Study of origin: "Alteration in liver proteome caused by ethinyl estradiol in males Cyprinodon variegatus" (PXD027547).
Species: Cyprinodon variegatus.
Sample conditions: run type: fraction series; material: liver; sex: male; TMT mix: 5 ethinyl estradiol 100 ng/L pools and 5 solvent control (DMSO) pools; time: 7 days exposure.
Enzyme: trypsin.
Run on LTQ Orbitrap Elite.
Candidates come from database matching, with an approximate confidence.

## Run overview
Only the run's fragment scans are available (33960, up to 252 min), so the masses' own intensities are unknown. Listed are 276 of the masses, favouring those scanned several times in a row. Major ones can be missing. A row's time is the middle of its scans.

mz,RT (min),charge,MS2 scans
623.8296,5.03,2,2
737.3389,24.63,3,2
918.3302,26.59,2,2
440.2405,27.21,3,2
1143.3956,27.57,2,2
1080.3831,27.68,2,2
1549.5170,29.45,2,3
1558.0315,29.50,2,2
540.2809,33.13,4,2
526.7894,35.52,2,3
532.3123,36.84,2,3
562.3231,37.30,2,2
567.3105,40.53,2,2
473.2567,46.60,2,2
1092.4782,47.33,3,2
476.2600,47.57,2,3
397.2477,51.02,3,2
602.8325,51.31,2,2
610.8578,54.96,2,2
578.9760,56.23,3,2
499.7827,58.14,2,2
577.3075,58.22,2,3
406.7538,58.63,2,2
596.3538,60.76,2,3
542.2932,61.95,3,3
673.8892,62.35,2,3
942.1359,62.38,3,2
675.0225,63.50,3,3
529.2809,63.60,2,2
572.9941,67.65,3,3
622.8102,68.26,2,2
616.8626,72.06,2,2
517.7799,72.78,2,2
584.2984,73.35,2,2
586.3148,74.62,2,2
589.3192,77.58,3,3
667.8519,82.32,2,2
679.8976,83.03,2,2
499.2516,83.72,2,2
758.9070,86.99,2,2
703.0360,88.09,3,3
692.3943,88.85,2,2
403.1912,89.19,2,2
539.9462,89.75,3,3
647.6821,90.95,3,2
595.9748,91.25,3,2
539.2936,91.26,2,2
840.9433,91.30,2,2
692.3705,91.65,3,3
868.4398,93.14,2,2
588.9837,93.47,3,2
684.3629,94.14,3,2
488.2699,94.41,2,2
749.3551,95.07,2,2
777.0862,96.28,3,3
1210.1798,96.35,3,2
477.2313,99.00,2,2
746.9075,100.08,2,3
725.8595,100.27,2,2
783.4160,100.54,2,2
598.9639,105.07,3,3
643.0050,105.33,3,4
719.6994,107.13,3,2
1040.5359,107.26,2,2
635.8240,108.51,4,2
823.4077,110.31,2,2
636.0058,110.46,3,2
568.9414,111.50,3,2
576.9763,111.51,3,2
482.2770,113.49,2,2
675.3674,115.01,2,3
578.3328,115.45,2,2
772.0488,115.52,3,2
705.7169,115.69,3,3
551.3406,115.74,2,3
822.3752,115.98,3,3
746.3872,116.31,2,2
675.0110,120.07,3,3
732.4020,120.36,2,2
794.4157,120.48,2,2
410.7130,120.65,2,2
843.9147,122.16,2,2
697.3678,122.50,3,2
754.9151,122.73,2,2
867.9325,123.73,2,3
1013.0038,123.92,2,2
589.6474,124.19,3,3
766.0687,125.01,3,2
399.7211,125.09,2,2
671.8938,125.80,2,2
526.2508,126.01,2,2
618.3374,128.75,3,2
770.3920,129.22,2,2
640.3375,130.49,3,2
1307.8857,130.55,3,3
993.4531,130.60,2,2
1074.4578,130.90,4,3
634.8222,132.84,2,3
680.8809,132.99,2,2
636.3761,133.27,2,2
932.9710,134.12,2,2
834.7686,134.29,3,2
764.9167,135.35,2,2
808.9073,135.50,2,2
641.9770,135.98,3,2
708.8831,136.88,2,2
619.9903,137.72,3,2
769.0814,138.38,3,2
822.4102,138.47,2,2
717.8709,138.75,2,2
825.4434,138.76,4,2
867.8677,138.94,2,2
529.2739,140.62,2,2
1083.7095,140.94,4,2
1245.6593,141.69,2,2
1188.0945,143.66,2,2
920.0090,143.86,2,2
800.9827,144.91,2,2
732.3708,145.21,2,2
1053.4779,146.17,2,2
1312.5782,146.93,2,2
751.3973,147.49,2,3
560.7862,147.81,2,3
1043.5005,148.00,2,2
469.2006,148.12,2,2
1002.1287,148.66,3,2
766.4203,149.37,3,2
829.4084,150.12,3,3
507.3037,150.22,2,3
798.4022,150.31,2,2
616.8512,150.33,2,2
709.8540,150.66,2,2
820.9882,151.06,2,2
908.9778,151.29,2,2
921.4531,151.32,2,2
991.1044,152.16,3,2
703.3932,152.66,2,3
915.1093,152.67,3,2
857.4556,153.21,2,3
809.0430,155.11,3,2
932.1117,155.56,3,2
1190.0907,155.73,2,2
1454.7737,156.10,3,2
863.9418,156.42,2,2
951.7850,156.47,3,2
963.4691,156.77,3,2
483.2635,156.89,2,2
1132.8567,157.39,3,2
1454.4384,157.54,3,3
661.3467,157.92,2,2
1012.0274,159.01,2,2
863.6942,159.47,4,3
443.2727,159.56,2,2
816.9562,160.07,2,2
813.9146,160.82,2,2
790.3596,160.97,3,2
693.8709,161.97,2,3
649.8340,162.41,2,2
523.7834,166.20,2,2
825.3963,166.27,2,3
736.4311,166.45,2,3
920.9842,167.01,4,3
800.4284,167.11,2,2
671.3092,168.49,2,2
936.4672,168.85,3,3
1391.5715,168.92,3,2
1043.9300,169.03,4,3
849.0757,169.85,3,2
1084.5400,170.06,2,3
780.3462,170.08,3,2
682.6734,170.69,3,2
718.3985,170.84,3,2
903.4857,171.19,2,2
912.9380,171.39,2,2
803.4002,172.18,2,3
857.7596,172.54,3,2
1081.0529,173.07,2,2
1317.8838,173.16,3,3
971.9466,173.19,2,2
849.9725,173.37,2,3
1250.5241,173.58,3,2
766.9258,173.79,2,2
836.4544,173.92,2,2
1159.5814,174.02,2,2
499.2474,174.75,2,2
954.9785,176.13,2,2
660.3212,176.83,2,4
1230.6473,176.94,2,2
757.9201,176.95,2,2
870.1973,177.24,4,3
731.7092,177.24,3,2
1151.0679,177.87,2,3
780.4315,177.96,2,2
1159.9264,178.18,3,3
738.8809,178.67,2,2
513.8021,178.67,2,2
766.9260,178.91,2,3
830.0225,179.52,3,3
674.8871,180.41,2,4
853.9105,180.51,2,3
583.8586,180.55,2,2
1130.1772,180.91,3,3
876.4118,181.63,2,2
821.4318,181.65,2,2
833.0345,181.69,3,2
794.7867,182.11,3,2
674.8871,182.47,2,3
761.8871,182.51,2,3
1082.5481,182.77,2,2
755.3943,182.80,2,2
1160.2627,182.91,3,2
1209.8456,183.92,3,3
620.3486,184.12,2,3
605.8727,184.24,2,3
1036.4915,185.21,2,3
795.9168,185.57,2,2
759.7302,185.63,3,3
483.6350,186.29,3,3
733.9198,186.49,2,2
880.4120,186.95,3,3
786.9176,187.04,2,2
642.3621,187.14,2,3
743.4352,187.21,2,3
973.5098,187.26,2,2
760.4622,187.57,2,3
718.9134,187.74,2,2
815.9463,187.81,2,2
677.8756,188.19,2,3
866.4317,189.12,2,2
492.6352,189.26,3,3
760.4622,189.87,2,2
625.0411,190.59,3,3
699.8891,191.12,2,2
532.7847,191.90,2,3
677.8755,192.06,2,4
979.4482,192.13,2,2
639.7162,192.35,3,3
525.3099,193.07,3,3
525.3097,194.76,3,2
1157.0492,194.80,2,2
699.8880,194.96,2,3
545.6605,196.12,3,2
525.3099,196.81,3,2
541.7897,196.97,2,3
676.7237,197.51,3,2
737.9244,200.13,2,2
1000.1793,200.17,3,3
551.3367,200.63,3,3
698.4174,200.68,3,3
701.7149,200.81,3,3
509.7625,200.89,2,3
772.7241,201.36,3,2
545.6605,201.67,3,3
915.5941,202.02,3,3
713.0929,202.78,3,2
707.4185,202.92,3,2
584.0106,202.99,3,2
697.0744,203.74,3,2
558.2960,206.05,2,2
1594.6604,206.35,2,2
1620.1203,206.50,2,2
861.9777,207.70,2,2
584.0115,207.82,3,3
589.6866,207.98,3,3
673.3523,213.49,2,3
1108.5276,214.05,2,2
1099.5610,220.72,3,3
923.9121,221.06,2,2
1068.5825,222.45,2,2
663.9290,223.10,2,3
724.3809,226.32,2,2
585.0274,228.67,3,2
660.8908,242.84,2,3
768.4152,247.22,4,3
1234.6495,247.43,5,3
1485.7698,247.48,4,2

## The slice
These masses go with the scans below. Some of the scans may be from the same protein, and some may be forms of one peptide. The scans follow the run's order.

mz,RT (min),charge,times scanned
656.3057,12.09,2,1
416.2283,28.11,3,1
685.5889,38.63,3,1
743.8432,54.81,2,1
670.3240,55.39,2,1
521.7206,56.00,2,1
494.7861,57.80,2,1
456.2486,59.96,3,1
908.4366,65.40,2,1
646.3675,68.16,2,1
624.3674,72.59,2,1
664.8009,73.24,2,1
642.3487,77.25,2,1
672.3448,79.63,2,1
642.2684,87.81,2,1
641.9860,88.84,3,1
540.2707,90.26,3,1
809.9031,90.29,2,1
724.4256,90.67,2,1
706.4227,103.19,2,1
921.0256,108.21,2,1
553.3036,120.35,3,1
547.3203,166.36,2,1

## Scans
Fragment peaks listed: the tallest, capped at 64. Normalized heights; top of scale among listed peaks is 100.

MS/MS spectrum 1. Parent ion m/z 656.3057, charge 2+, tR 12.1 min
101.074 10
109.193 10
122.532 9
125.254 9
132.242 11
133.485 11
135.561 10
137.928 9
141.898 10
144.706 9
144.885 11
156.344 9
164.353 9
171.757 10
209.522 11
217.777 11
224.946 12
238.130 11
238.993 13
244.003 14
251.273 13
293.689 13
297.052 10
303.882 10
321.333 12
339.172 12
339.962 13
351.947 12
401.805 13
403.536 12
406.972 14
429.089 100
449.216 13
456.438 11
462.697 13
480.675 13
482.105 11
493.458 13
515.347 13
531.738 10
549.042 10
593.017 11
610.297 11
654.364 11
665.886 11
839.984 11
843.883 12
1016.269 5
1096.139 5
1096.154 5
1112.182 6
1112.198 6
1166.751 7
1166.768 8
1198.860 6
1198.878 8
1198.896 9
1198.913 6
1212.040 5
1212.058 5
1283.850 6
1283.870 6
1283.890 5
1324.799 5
Peak identities: none
Leading candidate: not identified

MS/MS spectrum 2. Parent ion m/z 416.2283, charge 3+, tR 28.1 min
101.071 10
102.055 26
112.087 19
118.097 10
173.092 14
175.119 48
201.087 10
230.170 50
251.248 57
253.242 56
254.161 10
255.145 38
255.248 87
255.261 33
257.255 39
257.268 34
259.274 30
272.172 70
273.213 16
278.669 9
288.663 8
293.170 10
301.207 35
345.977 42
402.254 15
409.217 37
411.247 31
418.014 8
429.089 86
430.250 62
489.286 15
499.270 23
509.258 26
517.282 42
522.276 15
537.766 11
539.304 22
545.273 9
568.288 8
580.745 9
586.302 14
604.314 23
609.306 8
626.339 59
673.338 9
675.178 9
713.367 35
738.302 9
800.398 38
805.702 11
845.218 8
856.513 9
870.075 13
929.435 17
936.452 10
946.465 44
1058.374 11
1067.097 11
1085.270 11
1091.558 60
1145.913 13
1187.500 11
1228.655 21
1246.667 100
Peak identities: imm Q (101.071), imm E (102.055), imm R-NH3 (112.087), y1 (175.119), whole tag (230.170), y2-H2O (254.161), y2-NH3 (255.145), y2 (272.172), a1 (273.213), y4^2 (278.669), b1 (301.207), a2 (402.254), y7^2 (409.217), y3-NH3 (411.247), b2 (430.250), a3 (489.286), b3-H2O (499.270), b3 (517.282), y4-NH3 (539.304), b4-H2O (586.302), b4 (604.314), y5-NH3 (626.339), b5-H2O (673.338), y6-NH3 (713.367), y7-NH3 (800.398), y8-NH3 (929.435), y8 (946.465), precursor (1246.667)
Leading candidate: [TMT6plex]-AESSSQRPR (confidence 0.99)
From: Nucleolar protein interacting with the FHA domain of MKI67 (A0A3Q2GNA2)

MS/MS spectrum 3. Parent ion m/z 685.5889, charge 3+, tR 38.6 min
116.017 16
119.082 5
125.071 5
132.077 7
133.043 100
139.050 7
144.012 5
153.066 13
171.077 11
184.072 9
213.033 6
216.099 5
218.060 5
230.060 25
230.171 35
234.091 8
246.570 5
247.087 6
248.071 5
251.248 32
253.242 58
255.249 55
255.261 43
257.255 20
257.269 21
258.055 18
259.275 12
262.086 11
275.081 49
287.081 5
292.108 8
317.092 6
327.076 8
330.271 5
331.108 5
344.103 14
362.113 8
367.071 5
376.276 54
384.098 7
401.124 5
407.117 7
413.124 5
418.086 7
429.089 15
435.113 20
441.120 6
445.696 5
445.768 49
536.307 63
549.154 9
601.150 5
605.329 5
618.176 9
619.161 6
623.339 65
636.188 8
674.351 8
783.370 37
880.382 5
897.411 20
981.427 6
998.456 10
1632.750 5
Peak identities: a1 (133.043), int TN (216.099), int C[Carbamidomethyl]G (218.060), int SC[Carbamidomethyl]-H2O (230.060), whole tag (230.171), int C[Carbamidomethyl]T-CO (234.091), a2 (247.087), int SC[Carbamidomethyl] (248.071), b2-NH3 (258.055), int C[Carbamidomethyl]T (262.086), b2 (275.081), int NC[Carbamidomethyl]S-H2O (344.103), int NC[Carbamidomethyl]S (362.113), y1 (376.276), a3 (407.117), b3-NH3 (418.086), b3 (435.113), y2 (536.307), b5 (549.154), y3-H2O (605.329), b6-H2O (618.176), b6-NH3 (619.161), y3 (623.339), b6 (636.188), y4 (783.370), y5-NH3 (880.382), y5 (897.411), y6-NH3 (981.427), y6 (998.456)
Leading candidate: C[Carbamidomethyl]NC[Carbamidomethyl]GGSC[Carbamidomethyl]TC[Carbamidomethyl]TNC[Carbamidomethyl]SC[Carbamidomethyl]K[TMT6plex] (confidence 0.99)
From: Metallothionein (A0A3Q2FS41)

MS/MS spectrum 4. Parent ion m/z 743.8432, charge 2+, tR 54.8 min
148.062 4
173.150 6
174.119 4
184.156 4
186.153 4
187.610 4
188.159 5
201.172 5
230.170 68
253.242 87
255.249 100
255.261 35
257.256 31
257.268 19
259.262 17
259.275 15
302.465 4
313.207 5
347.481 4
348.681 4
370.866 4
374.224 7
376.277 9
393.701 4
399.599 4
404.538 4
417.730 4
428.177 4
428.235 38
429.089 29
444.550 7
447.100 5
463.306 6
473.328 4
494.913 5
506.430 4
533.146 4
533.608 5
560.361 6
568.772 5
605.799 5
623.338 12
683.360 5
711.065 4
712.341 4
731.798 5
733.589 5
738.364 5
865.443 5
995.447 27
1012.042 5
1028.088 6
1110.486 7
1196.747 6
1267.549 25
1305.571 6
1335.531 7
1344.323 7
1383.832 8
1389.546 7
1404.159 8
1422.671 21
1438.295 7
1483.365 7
Peak identities: whole tag (230.170), y1 (376.277), b2-CH4SO (428.235), y2 (463.306), y3 (623.338), y4 (738.364), y6 (995.447)
Leading candidate: [TMT6plex]-M[Oxidation]DPC[Carbamidomethyl]DC[Carbamidomethyl]SK[TMT6plex] (confidence 0.90)
From: Metallothionein (A0A3Q2FS41)

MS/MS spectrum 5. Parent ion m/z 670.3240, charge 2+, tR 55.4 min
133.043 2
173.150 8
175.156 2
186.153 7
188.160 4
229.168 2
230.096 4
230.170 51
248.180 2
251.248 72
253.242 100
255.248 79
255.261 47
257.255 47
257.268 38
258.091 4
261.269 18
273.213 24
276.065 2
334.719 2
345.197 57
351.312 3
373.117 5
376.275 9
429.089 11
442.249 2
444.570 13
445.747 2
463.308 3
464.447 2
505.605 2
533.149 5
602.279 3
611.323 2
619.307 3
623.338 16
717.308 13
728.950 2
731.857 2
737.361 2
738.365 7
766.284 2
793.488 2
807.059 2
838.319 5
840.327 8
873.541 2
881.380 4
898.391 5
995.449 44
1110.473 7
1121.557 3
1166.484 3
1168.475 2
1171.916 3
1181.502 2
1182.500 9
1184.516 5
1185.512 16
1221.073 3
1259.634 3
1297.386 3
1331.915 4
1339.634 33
Relative to scan 4, this peptide measures about 147.04 Da lighter. The peaks in common include scan 4's y1, y2, y3, y4 and y6.
Peak identities: imm C(cam) (133.043), whole tag (230.170), b1 (345.197), y1 (376.275), b2 (442.249), y2 (463.308), b3 (602.279), y3 (623.338), b4 (717.308), y4 (738.365), y5 (898.391), y6 (995.449), precursor (1339.634)
Leading candidate: [TMT6plex]-DPC[Carbamidomethyl]DC[Carbamidomethyl]SK[TMT6plex] (confidence 0.99)
From: Metallothionein (A0A3Q2FS41)

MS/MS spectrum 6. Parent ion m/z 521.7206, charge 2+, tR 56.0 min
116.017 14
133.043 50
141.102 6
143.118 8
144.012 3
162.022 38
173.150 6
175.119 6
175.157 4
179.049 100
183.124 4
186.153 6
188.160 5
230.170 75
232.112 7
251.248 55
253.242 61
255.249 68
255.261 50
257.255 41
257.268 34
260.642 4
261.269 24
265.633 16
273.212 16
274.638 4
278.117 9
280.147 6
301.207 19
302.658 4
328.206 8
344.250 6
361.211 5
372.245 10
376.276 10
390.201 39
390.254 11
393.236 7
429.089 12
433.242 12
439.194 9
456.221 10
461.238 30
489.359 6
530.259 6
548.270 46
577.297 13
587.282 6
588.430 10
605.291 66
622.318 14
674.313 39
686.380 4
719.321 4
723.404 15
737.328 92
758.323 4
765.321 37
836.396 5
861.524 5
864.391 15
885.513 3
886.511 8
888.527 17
Peak identities: imm C(cam) (133.043), y1 (179.049), whole tag (230.170), y2 (278.117), b1 (390.201), a2 (433.242), b2 (461.238), b3-H2O (530.259), b3 (548.270), a4 (577.297), b4-H2O (587.282), b4 (605.291), a5 (737.328), b5 (765.321), a6 (836.396), b6 (864.391)
Leading candidate: [TMT6plex]-C[Carbamidomethyl]ASGC[Carbamidomethyl]VC[Carbamidomethyl] (confidence 0.99)
From: Metallothionein (A0A3Q2FS41)

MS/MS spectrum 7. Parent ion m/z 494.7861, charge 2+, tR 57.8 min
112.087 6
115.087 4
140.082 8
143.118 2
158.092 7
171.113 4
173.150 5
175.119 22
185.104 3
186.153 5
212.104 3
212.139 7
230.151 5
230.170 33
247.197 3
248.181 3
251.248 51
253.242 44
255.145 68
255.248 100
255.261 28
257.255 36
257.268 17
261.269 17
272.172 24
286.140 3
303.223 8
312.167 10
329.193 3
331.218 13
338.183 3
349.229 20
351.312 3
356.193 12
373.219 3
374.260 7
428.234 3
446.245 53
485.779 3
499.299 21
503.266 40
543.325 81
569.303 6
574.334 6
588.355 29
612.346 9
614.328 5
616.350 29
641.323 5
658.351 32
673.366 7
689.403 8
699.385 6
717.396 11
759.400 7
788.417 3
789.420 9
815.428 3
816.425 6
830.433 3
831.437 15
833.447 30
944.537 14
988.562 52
Peak identities: imm R-NH3 (112.087), y1-NH3 (158.092), y1 (175.119), whole tag (230.170), y2-NH3 (255.145), y2 (272.172), int N[Deamidated]GI (286.140), a1 (303.223), b1 (331.218), y3-NH3 (356.193), y3 (373.219), b2-H2O (428.234), b2 (446.245), precursor-H2O^2 (485.779), b3 (503.266), y5 (543.325), a4 (588.355), b4 (616.350), y6-NH3 (641.323), y6 (658.351), a5 (689.403), b5-H2O (699.385), b5 (717.396), precursor (988.562)
Leading candidate: [TMT6plex]-TN[Deamidated]GITPR (confidence 0.99)
From: Alpha-1,4 glucan phosphorylase (A0A3Q2CIL7)

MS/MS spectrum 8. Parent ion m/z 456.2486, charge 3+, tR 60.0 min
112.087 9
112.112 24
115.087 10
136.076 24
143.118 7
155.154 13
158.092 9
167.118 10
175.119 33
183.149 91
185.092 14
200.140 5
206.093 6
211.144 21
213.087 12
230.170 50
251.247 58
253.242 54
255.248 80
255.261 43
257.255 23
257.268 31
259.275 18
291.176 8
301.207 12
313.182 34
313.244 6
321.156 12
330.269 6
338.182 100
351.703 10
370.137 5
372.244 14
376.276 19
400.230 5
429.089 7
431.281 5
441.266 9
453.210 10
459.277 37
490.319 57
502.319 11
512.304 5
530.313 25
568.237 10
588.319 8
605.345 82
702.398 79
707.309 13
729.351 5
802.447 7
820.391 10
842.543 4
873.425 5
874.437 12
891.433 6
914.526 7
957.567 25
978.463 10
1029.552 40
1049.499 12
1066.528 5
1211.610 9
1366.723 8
Peak identities: imm R-NH3 (112.087), imm Y (136.076), y1-NH3 (158.092), y1 (175.119), whole tag (230.170), b1 (301.207), y2-NH3 (321.156), y2 (338.182), b2 (372.244), a3 (431.281), b3-H2O (441.266), y3 (453.210), b3 (459.277), a4 (502.319), b4-H2O (512.304), b4 (530.313), y4 (568.237), y5-NH3 (707.309), y6-NH3 (820.391), y7-NH3 (891.433), b7 (914.526), y8-NH3 (978.463), b8 (1029.552), y9-NH3 (1049.499), y9 (1066.528), precursor (1366.723)
Leading candidate: [TMT6plex]-AASALRDDYR (confidence 0.99)
From: Protein disulfide-isomerase (A0A3Q2DYC6)

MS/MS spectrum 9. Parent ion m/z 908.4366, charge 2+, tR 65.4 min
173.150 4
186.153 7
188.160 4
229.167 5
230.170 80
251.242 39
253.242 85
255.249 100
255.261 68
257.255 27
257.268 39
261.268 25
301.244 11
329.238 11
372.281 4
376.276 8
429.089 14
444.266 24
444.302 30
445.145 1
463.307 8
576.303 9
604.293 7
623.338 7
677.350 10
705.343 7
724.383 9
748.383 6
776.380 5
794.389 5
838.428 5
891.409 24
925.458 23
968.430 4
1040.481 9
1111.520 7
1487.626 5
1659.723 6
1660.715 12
Peak identities: whole tag (230.170), a1 (301.244), b1 (329.238), y1 (376.276), b2 (444.266), y2 (463.307), a3 (576.303), b3 (604.293), y3 (623.338), a4 (677.350), b4 (705.343), y4 (724.383), a5 (748.383), b5 (776.380), y5 (838.428), b6 (891.409), y6 (925.458), y7 (1040.481), y8 (1111.520), y11 (1487.626)
Leading candidate: [TMT6plex]-VDC[Carbamidomethyl]TAN[Deamidated]SNTC[Carbamidomethyl]SK[TMT6plex] (confidence 0.99)
From: Protein disulfide-isomerase (A0A3Q2DYC6)

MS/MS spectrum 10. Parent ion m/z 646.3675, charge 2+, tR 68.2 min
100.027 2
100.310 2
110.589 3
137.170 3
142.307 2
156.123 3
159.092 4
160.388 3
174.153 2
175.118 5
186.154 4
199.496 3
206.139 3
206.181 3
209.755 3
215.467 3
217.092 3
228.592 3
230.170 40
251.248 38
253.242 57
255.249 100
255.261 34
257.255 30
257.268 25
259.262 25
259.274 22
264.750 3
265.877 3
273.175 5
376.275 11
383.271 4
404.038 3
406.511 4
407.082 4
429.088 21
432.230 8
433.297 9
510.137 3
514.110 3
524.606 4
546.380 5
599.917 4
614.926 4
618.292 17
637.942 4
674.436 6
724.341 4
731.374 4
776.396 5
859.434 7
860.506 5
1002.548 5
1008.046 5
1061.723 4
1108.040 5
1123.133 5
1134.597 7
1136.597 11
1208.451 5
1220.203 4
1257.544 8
Peak identities: whole tag (230.170), y1 (376.275), b2 (432.230), y2 (433.297), b4 (618.292), y4 (674.436), b5 (731.374), b6 (859.434), y6 (860.506)
Leading candidate: [TMT6plex]-SDADLQGK[TMT6plex] (confidence 0.65); something else (confidence 0.35)
From: Surfeit 6 (A0A3Q2D3Y8), if the peptide is right

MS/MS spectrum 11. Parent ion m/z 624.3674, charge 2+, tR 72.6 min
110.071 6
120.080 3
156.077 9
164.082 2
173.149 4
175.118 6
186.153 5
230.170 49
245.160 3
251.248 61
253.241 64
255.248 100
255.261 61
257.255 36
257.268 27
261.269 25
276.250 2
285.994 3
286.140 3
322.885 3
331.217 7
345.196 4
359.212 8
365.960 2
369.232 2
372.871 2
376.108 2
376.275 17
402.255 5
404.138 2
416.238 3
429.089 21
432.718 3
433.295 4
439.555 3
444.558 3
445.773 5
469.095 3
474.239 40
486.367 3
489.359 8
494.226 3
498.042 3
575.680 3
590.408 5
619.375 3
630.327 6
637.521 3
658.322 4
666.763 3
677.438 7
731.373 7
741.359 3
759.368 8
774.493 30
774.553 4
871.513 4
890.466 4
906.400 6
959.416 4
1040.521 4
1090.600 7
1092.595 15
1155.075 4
Peak identities: whole tag (230.170), a1 (331.217), b1 (359.212), y1 (376.275), b2 (474.239), y2 (489.359), y3 (590.408), a4 (630.327), b4 (658.322), y4 (677.438), a5 (731.373), b5-H2O (741.359), b5 (759.368), y5 (774.493), y6-H2O (871.513)
Leading candidate: [TMT6plex]-EDPSTIK[TMT6plex] (confidence 0.85); something else (confidence 0.15)
From: Trafficking protein particle complex subunit 13 (A0A3Q2DPJ7)

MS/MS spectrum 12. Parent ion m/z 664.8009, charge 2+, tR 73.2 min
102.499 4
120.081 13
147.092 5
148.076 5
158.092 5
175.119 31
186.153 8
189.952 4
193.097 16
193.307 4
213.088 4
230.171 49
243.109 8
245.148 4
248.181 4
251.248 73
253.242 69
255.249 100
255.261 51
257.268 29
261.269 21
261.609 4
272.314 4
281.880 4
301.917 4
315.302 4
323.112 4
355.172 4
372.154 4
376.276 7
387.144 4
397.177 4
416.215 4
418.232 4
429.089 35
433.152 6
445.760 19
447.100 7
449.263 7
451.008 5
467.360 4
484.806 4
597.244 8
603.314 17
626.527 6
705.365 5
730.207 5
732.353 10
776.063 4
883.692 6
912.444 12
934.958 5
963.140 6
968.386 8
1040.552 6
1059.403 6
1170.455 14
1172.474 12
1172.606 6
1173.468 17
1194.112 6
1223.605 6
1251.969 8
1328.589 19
Peak identities: imm F (120.081), y1-NH3 (158.092), y1 (175.119), whole tag (230.171), b2 (418.232), y3-NH3 (433.152), y4 (597.244), b4 (603.314), b5 (732.353), y8 (968.386), precursor (1328.589)
Leading candidate: [TMT6plex]-MGGQEFC[Carbamidomethyl]DR (confidence 0.90)
From: Atlastin 3 (A0A3Q2G1F7)

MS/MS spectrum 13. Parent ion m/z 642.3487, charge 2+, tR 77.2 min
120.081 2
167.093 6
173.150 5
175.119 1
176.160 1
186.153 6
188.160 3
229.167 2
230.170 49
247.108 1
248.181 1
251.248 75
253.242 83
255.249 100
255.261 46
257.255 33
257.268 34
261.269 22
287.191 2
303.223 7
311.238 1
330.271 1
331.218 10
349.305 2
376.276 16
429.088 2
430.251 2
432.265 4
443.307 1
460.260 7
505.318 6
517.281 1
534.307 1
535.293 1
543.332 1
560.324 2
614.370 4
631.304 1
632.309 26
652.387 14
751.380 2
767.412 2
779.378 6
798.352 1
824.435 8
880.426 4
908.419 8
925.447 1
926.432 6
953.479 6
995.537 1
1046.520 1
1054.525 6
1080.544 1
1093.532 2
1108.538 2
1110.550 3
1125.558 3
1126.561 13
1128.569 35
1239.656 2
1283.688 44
Peak identities: imm F (120.081), whole tag (230.170), a1 (303.223), b1 (331.218), y1 (376.276), a2 (432.265), b2 (460.260), y2 (505.318), b3 (517.281), b4 (632.309), y3 (652.387), a5 (751.380), y4 (767.412), b5 (779.378), y5 (824.435), a6 (880.426), b6 (908.419), y6 (953.479), precursor (1283.688)
Leading candidate: [TMT6plex]-TEGDFEK[TMT6plex] (confidence 0.99)
From: Protein disulfide-isomerase (A0A3Q2DYC6)

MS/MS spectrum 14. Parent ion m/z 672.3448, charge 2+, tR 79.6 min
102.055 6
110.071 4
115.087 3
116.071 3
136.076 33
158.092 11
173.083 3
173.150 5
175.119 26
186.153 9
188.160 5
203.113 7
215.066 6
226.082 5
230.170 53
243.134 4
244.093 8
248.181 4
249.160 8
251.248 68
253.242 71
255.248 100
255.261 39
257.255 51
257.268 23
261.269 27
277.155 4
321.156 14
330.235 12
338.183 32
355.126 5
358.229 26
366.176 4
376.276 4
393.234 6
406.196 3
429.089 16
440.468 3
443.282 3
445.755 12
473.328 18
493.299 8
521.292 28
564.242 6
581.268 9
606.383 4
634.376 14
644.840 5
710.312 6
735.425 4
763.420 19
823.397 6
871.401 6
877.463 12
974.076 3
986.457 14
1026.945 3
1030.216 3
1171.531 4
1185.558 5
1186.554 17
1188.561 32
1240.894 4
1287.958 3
Peak identities: imm E (102.055), imm Y (136.076), y1-NH3 (158.092), y1 (175.119), whole tag (230.170), y2-NH3 (321.156), a1 (330.235), y2 (338.183), b1 (358.229), int YLE (406.196), a2 (493.299), b2 (521.292), y4-NH3 (564.242), y4 (581.268), a3 (606.383), b3 (634.376), y5 (710.312), a4 (735.425), b4 (763.420), y6 (823.397), b5 (877.463), y7 (986.457)
Leading candidate: [TMT6plex]-QYLENEYR (confidence 0.99)
From: Alpha-1,4 glucan phosphorylase (A0A3Q2CIL7)

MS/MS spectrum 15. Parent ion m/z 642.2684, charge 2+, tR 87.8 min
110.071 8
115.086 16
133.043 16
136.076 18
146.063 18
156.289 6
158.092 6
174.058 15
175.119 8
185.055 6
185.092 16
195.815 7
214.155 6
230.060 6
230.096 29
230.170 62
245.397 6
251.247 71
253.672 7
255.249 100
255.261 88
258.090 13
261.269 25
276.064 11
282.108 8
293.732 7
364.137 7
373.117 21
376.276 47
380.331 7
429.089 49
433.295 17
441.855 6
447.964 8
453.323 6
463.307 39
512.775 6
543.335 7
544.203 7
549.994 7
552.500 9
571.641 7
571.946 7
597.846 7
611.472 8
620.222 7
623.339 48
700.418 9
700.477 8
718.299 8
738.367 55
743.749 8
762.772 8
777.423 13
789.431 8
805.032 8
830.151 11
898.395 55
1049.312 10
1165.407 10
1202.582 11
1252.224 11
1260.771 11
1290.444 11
Relative to scan 5, this peptide measures about 56.11 Da lighter. Recurring here: that scan's y1, y2, y3, y4 and y5.
Peak identities: imm C(cam) (133.043), a1 (146.063), b1 (174.058), whole tag (230.170), int DPC[Carbamidomethyl] (373.117), y1 (376.276), y2 (463.307), y3 (623.339), y4 (738.367), y5 (898.395)
Leading candidate: [Acetyl]-MDPC[Carbamidomethyl]DC[Carbamidomethyl]SK[TMT6plex] (confidence 0.99)
From: Metallothionein (A0A3Q2FS41)

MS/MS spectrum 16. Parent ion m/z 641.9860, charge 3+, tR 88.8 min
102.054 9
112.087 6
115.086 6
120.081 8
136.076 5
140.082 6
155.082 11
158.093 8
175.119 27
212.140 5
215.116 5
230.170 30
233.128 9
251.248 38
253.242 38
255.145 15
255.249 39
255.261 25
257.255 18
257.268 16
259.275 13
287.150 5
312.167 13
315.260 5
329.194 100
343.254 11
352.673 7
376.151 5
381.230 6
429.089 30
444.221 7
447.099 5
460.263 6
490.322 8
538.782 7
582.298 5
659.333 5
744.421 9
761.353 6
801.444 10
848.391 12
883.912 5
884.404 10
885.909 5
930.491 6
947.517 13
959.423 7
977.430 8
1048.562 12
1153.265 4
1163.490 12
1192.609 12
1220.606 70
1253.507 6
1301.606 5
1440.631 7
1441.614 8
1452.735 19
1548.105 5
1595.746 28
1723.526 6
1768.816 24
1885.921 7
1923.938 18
Peak identities: imm E (102.054), imm R-NH3 (112.087), imm F (120.081), imm Y (136.076), int GP (155.082), y1-NH3 (158.093), y1 (175.119), whole tag (230.170), y2-NH3 (255.145), y3-NH3 (312.167), a1 (315.260), y3 (329.194), b1 (343.254), y6^2 (352.673), int PYD (376.151), b4^2 (381.230), y4 (444.221), b2 (490.322), b7^2 (538.782), b8^2 (582.298), b10^2 (659.333), b4-NH3 (744.421), y7 (761.353), b5-NH3 (801.444), y8 (848.391), b6-NH3 (930.491), b6 (947.517), y9-H2O (959.423), y9 (977.430), y11 (1163.490), a9 (1192.609), b9 (1220.606), b12 (1595.746), precursor (1923.938)
Leading candidate: [TMT6plex]-IFRDGEESGPYDGPR (confidence 0.99)
From: Protein disulfide-isomerase (A0A3Q2DYC6)

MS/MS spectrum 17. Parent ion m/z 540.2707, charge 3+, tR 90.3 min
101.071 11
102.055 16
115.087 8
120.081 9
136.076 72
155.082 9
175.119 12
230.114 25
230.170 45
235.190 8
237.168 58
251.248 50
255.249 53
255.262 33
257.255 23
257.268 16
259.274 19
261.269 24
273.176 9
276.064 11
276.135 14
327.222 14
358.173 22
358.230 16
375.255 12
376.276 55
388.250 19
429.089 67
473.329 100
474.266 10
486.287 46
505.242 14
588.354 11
Peak identities: imm Q (101.071), imm E (102.055), imm F (120.081), imm Y (136.076), b2 (230.114), whole tag (230.170), y2^2 (237.168), int QF (276.135), b3 (358.173), y1 (376.276), y2 (473.329), b4 (505.242), y3 (588.354)
Leading candidate: TQQFYYEADPK[TMT6plex] (confidence 0.99)
From: Alpha-1,4 glucan phosphorylase (A0A3Q2CIL7)

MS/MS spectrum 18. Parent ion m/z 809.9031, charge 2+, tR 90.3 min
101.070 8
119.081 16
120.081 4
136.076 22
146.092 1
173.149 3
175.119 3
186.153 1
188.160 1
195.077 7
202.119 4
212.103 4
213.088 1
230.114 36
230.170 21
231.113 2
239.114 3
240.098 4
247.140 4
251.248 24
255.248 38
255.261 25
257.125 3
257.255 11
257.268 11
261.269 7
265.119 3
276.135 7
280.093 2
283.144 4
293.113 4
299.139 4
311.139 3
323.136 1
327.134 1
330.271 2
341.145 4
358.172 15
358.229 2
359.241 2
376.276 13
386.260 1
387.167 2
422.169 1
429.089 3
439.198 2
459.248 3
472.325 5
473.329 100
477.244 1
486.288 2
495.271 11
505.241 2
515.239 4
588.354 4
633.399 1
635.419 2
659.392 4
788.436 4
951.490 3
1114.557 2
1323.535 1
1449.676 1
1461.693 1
The same neutral mass as scan 17, at another charge and at about the same time. Recurring here: scan 17's b2, b3, b4, y1, y2 and y3.
Peak identities: imm Q (101.070), imm F (120.081), imm Y (136.076), a2 (202.119), b2-H2O (212.103), b2-NH3 (213.088), b2 (230.114), whole tag (230.170), int QQ (257.125), int YE-CO (265.119), int QF (276.135), int FY-CO (283.144), int YE (293.113), int YY-CO (299.139), int FY (311.139), int YY (327.134), b3-NH3 (341.145), b3 (358.172), y1 (376.276), int QFY (439.198), y2 (473.329), a4 (477.244), b4 (505.241), y3 (588.354), y4 (659.392), y5 (788.436), y6 (951.490), y7 (1114.557)
Leading candidate: TQQFYYEADPK[TMT6plex] (confidence 0.99)
From: Alpha-1,4 glucan phosphorylase (A0A3Q2CIL7)

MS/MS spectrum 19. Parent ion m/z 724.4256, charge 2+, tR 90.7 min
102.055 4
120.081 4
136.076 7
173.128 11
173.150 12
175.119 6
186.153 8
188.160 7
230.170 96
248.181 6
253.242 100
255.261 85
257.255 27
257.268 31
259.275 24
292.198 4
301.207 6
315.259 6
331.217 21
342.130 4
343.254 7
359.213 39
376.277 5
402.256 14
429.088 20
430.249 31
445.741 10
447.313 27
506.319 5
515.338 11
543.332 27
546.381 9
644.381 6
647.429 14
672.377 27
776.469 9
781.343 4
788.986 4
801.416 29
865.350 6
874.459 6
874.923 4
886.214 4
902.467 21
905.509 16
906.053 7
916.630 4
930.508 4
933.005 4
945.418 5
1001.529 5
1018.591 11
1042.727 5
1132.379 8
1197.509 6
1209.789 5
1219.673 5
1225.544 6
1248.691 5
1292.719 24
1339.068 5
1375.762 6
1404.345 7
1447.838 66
Peak identities: imm E (102.055), whole tag (230.170), a1 (331.217), b1 (359.213), a2 (402.256), b2 (430.249), y2 (447.313), a3 (515.338), b3 (543.332), y3 (546.381), a4 (644.381), y4 (647.429), b4 (672.377), y5 (776.469), b5 (801.416), b6 (902.467), y6 (905.509), b7 (1001.529), y7 (1018.591), precursor (1447.838)
Leading candidate: [TMT6plex]-EAIEETVK[TMT6plex]A (confidence 0.99)
From: Alpha-1,4 glucan phosphorylase (A0A3Q2CIL7)

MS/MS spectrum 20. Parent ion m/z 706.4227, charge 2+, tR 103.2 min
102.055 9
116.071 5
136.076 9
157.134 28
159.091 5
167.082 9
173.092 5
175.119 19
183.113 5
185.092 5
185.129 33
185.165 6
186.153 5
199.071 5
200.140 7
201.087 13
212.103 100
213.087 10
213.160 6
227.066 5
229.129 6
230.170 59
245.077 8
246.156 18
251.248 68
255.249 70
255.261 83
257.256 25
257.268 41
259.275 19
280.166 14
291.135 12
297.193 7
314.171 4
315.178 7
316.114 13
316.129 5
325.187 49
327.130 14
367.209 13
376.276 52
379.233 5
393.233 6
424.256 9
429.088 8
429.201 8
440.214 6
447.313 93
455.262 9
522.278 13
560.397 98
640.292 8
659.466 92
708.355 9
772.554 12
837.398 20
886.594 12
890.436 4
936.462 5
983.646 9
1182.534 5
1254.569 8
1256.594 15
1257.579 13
Peak identities: imm E (102.055), a2 (157.134), b2 (185.129), whole tag (230.170), b3 (314.171), int AED (316.114), int PNI (325.187), int DPN (327.130), y1 (376.276), int PNIV (424.256), b4 (429.201), int DPNI (440.214), y2 (447.313), y3 (560.397), b6 (640.292), y4 (659.466), y5 (772.554), y6 (886.594), y7 (983.646)
Leading candidate: LAEDPNIVIAK[TMT6plex] (confidence 0.99)
From: Protein disulfide-isomerase (A0A3Q2DYC6)

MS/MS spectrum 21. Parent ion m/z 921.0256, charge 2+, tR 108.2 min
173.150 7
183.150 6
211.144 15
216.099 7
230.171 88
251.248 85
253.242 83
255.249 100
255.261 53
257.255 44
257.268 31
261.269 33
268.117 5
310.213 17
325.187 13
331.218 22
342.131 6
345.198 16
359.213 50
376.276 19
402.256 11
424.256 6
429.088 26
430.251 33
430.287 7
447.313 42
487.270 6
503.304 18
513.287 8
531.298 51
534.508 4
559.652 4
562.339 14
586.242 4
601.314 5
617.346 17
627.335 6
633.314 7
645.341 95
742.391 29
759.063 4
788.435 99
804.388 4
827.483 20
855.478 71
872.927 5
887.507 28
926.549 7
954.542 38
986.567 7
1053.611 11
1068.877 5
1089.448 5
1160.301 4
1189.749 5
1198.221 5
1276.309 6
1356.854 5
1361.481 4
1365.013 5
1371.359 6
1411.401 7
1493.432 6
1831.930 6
Peak identities: int PL-CO (183.150), int PL (211.144), int TN (216.099), whole tag (230.171), int PLV (310.213), int NPL (325.187), a1 (331.218), int PED (342.131), b1 (359.213), y1 (376.276), a2 (402.256), int NPLV (424.256), b2 (430.251), y2-NH3 (430.287), y2 (447.313), a3 (503.304), b3-H2O (513.287), b3 (531.298), y3 (562.339), a4 (617.346), b4-H2O (627.335), b4 (645.341), b5 (742.391), y5 (788.435), a6 (827.483), b6 (855.478), y6 (887.507), a7 (926.549), b7 (954.542), y7 (986.567), b8 (1053.611)
Leading candidate: [TMT6plex]-EATNPLVVPEDAK[TMT6plex] (confidence 0.99)
From: Protein disulfide-isomerase (A0A3Q2DYC6)

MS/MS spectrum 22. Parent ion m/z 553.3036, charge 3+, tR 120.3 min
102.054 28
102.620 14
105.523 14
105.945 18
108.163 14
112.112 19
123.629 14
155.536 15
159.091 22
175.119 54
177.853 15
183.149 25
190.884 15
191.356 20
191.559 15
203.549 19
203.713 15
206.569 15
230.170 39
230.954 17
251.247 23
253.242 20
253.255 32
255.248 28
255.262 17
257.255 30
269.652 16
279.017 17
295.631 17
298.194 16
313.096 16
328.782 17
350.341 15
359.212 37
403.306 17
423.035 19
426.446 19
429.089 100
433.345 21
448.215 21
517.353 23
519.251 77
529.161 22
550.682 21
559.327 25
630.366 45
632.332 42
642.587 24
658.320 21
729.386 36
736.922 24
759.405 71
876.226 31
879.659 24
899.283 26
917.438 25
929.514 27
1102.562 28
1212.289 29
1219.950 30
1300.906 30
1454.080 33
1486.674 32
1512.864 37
Peak identities: imm E (102.054), y1 (175.119), whole tag (230.170), b1 (359.212), y4 (448.215), y5 (519.251), b3 (559.327), b4 (630.366), y6 (632.332), y7 (729.386), b5 (759.405), b7 (929.514)
Leading candidate: [TMT6plex]-ELSAELGPLAGSER (confidence 0.99)
From: malate synthase (A0A3Q2C8C9)

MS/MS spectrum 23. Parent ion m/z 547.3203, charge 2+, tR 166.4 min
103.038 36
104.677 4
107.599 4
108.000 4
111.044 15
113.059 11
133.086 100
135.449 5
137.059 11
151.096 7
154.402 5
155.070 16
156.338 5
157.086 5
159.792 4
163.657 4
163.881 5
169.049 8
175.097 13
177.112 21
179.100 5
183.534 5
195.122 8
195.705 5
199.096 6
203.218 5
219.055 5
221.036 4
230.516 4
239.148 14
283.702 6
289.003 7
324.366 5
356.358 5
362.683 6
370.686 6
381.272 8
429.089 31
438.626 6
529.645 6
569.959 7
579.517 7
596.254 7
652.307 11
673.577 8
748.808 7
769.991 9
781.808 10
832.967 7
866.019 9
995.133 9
Peak identities: none
Leading candidate: unknown

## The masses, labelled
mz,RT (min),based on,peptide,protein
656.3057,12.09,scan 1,no label,-
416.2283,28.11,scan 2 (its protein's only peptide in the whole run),[TMT6plex]-AESSSQRPR,Nucleolar protein interacting with the FHA domain of MKI67 (A0A3Q2GNA2) (rests on one peptide)
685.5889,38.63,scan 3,C[Carbamidomethyl]NC[Carbamidomethyl]GGSC[Carbamidomethyl]TC[Carbamidomethyl]TNC[Carbamidomethyl]SC[Carbamidomethyl]K[TMT6plex],Metallothionein (A0A3Q2FS41)
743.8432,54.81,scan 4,[TMT6plex]-M[Oxidation]DPC[Carbamidomethyl]DC[Carbamidomethyl]SK[TMT6plex],Metallothionein (A0A3Q2FS41)
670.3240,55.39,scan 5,[TMT6plex]-DPC[Carbamidomethyl]DC[Carbamidomethyl]SK[TMT6plex],Metallothionein (A0A3Q2FS41)
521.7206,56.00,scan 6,[TMT6plex]-C[Carbamidomethyl]ASGC[Carbamidomethyl]VC[Carbamidomethyl],Metallothionein (A0A3Q2FS41)
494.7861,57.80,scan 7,[TMT6plex]-TN[Deamidated]GITPR,"Alpha-1,4 glucan phosphorylase (A0A3Q2CIL7)"
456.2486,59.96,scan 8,[TMT6plex]-AASALRDDYR,Protein disulfide-isomerase (A0A3Q2DYC6)
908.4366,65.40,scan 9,[TMT6plex]-VDC[Carbamidomethyl]TAN[Deamidated]SNTC[Carbamidomethyl]SK[TMT6plex],Protein disulfide-isomerase (A0A3Q2DYC6)
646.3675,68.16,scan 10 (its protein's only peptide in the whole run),[TMT6plex]-SDADLQGK[TMT6plex] (uncertain),"Surfeit 6 (A0A3Q2D3Y8), if the peptide is right (rests on one peptide)"
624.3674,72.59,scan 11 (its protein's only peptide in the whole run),[TMT6plex]-EDPSTIK[TMT6plex],Trafficking protein particle complex subunit 13 (A0A3Q2DPJ7) (rests on one peptide)
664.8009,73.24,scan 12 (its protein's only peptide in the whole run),[TMT6plex]-MGGQEFC[Carbamidomethyl]DR,Atlastin 3 (A0A3Q2G1F7) (rests on one peptide)
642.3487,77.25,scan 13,[TMT6plex]-TEGDFEK[TMT6plex],Protein disulfide-isomerase (A0A3Q2DYC6)
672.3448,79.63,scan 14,[TMT6plex]-QYLENEYR,"Alpha-1,4 glucan phosphorylase (A0A3Q2CIL7)"
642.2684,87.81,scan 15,[Acetyl]-MDPC[Carbamidomethyl]DC[Carbamidomethyl]SK[TMT6plex],Metallothionein (A0A3Q2FS41)
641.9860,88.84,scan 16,[TMT6plex]-IFRDGEESGPYDGPR,Protein disulfide-isomerase (A0A3Q2DYC6)
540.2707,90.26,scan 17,TQQFYYEADPK[TMT6plex],"Alpha-1,4 glucan phosphorylase (A0A3Q2CIL7)"
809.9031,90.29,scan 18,TQQFYYEADPK[TMT6plex],"Alpha-1,4 glucan phosphorylase (A0A3Q2CIL7)"
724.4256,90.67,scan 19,[TMT6plex]-EAIEETVK[TMT6plex]A,"Alpha-1,4 glucan phosphorylase (A0A3Q2CIL7)"
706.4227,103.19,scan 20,LAEDPNIVIAK[TMT6plex],Protein disulfide-isomerase (A0A3Q2DYC6)
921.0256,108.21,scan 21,[TMT6plex]-EATNPLVVPEDAK[TMT6plex],Protein disulfide-isomerase (A0A3Q2DYC6)
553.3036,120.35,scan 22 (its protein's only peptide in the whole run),[TMT6plex]-ELSAELGPLAGSER,malate synthase (A0A3Q2C8C9) (rests on one peptide)
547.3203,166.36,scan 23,no label,-

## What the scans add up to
- Scans 3, 4, 5, 6 and 15: 4 peptides of Metallothionein (A0A3Q2FS41). These scans cover residues 1-8, 11-25 and 41-47 of its 58 residues.
- Scans 7, 14, 17, 18 and 19: 4 peptides of Alpha-1,4 glucan phosphorylase (A0A3Q2CIL7). These scans cover residues 116-126, 527-533, 591-598 and 886-894 of its 898 residues.
- Scans 8, 9, 13, 16, 20 and 21: 6 peptides of Protein disulfide-isomerase (A0A3Q2DYC6). These scans cover residues 72-83, 94-108, 130-136, 163-172, 410-420 and 470-482 of its 494 residues.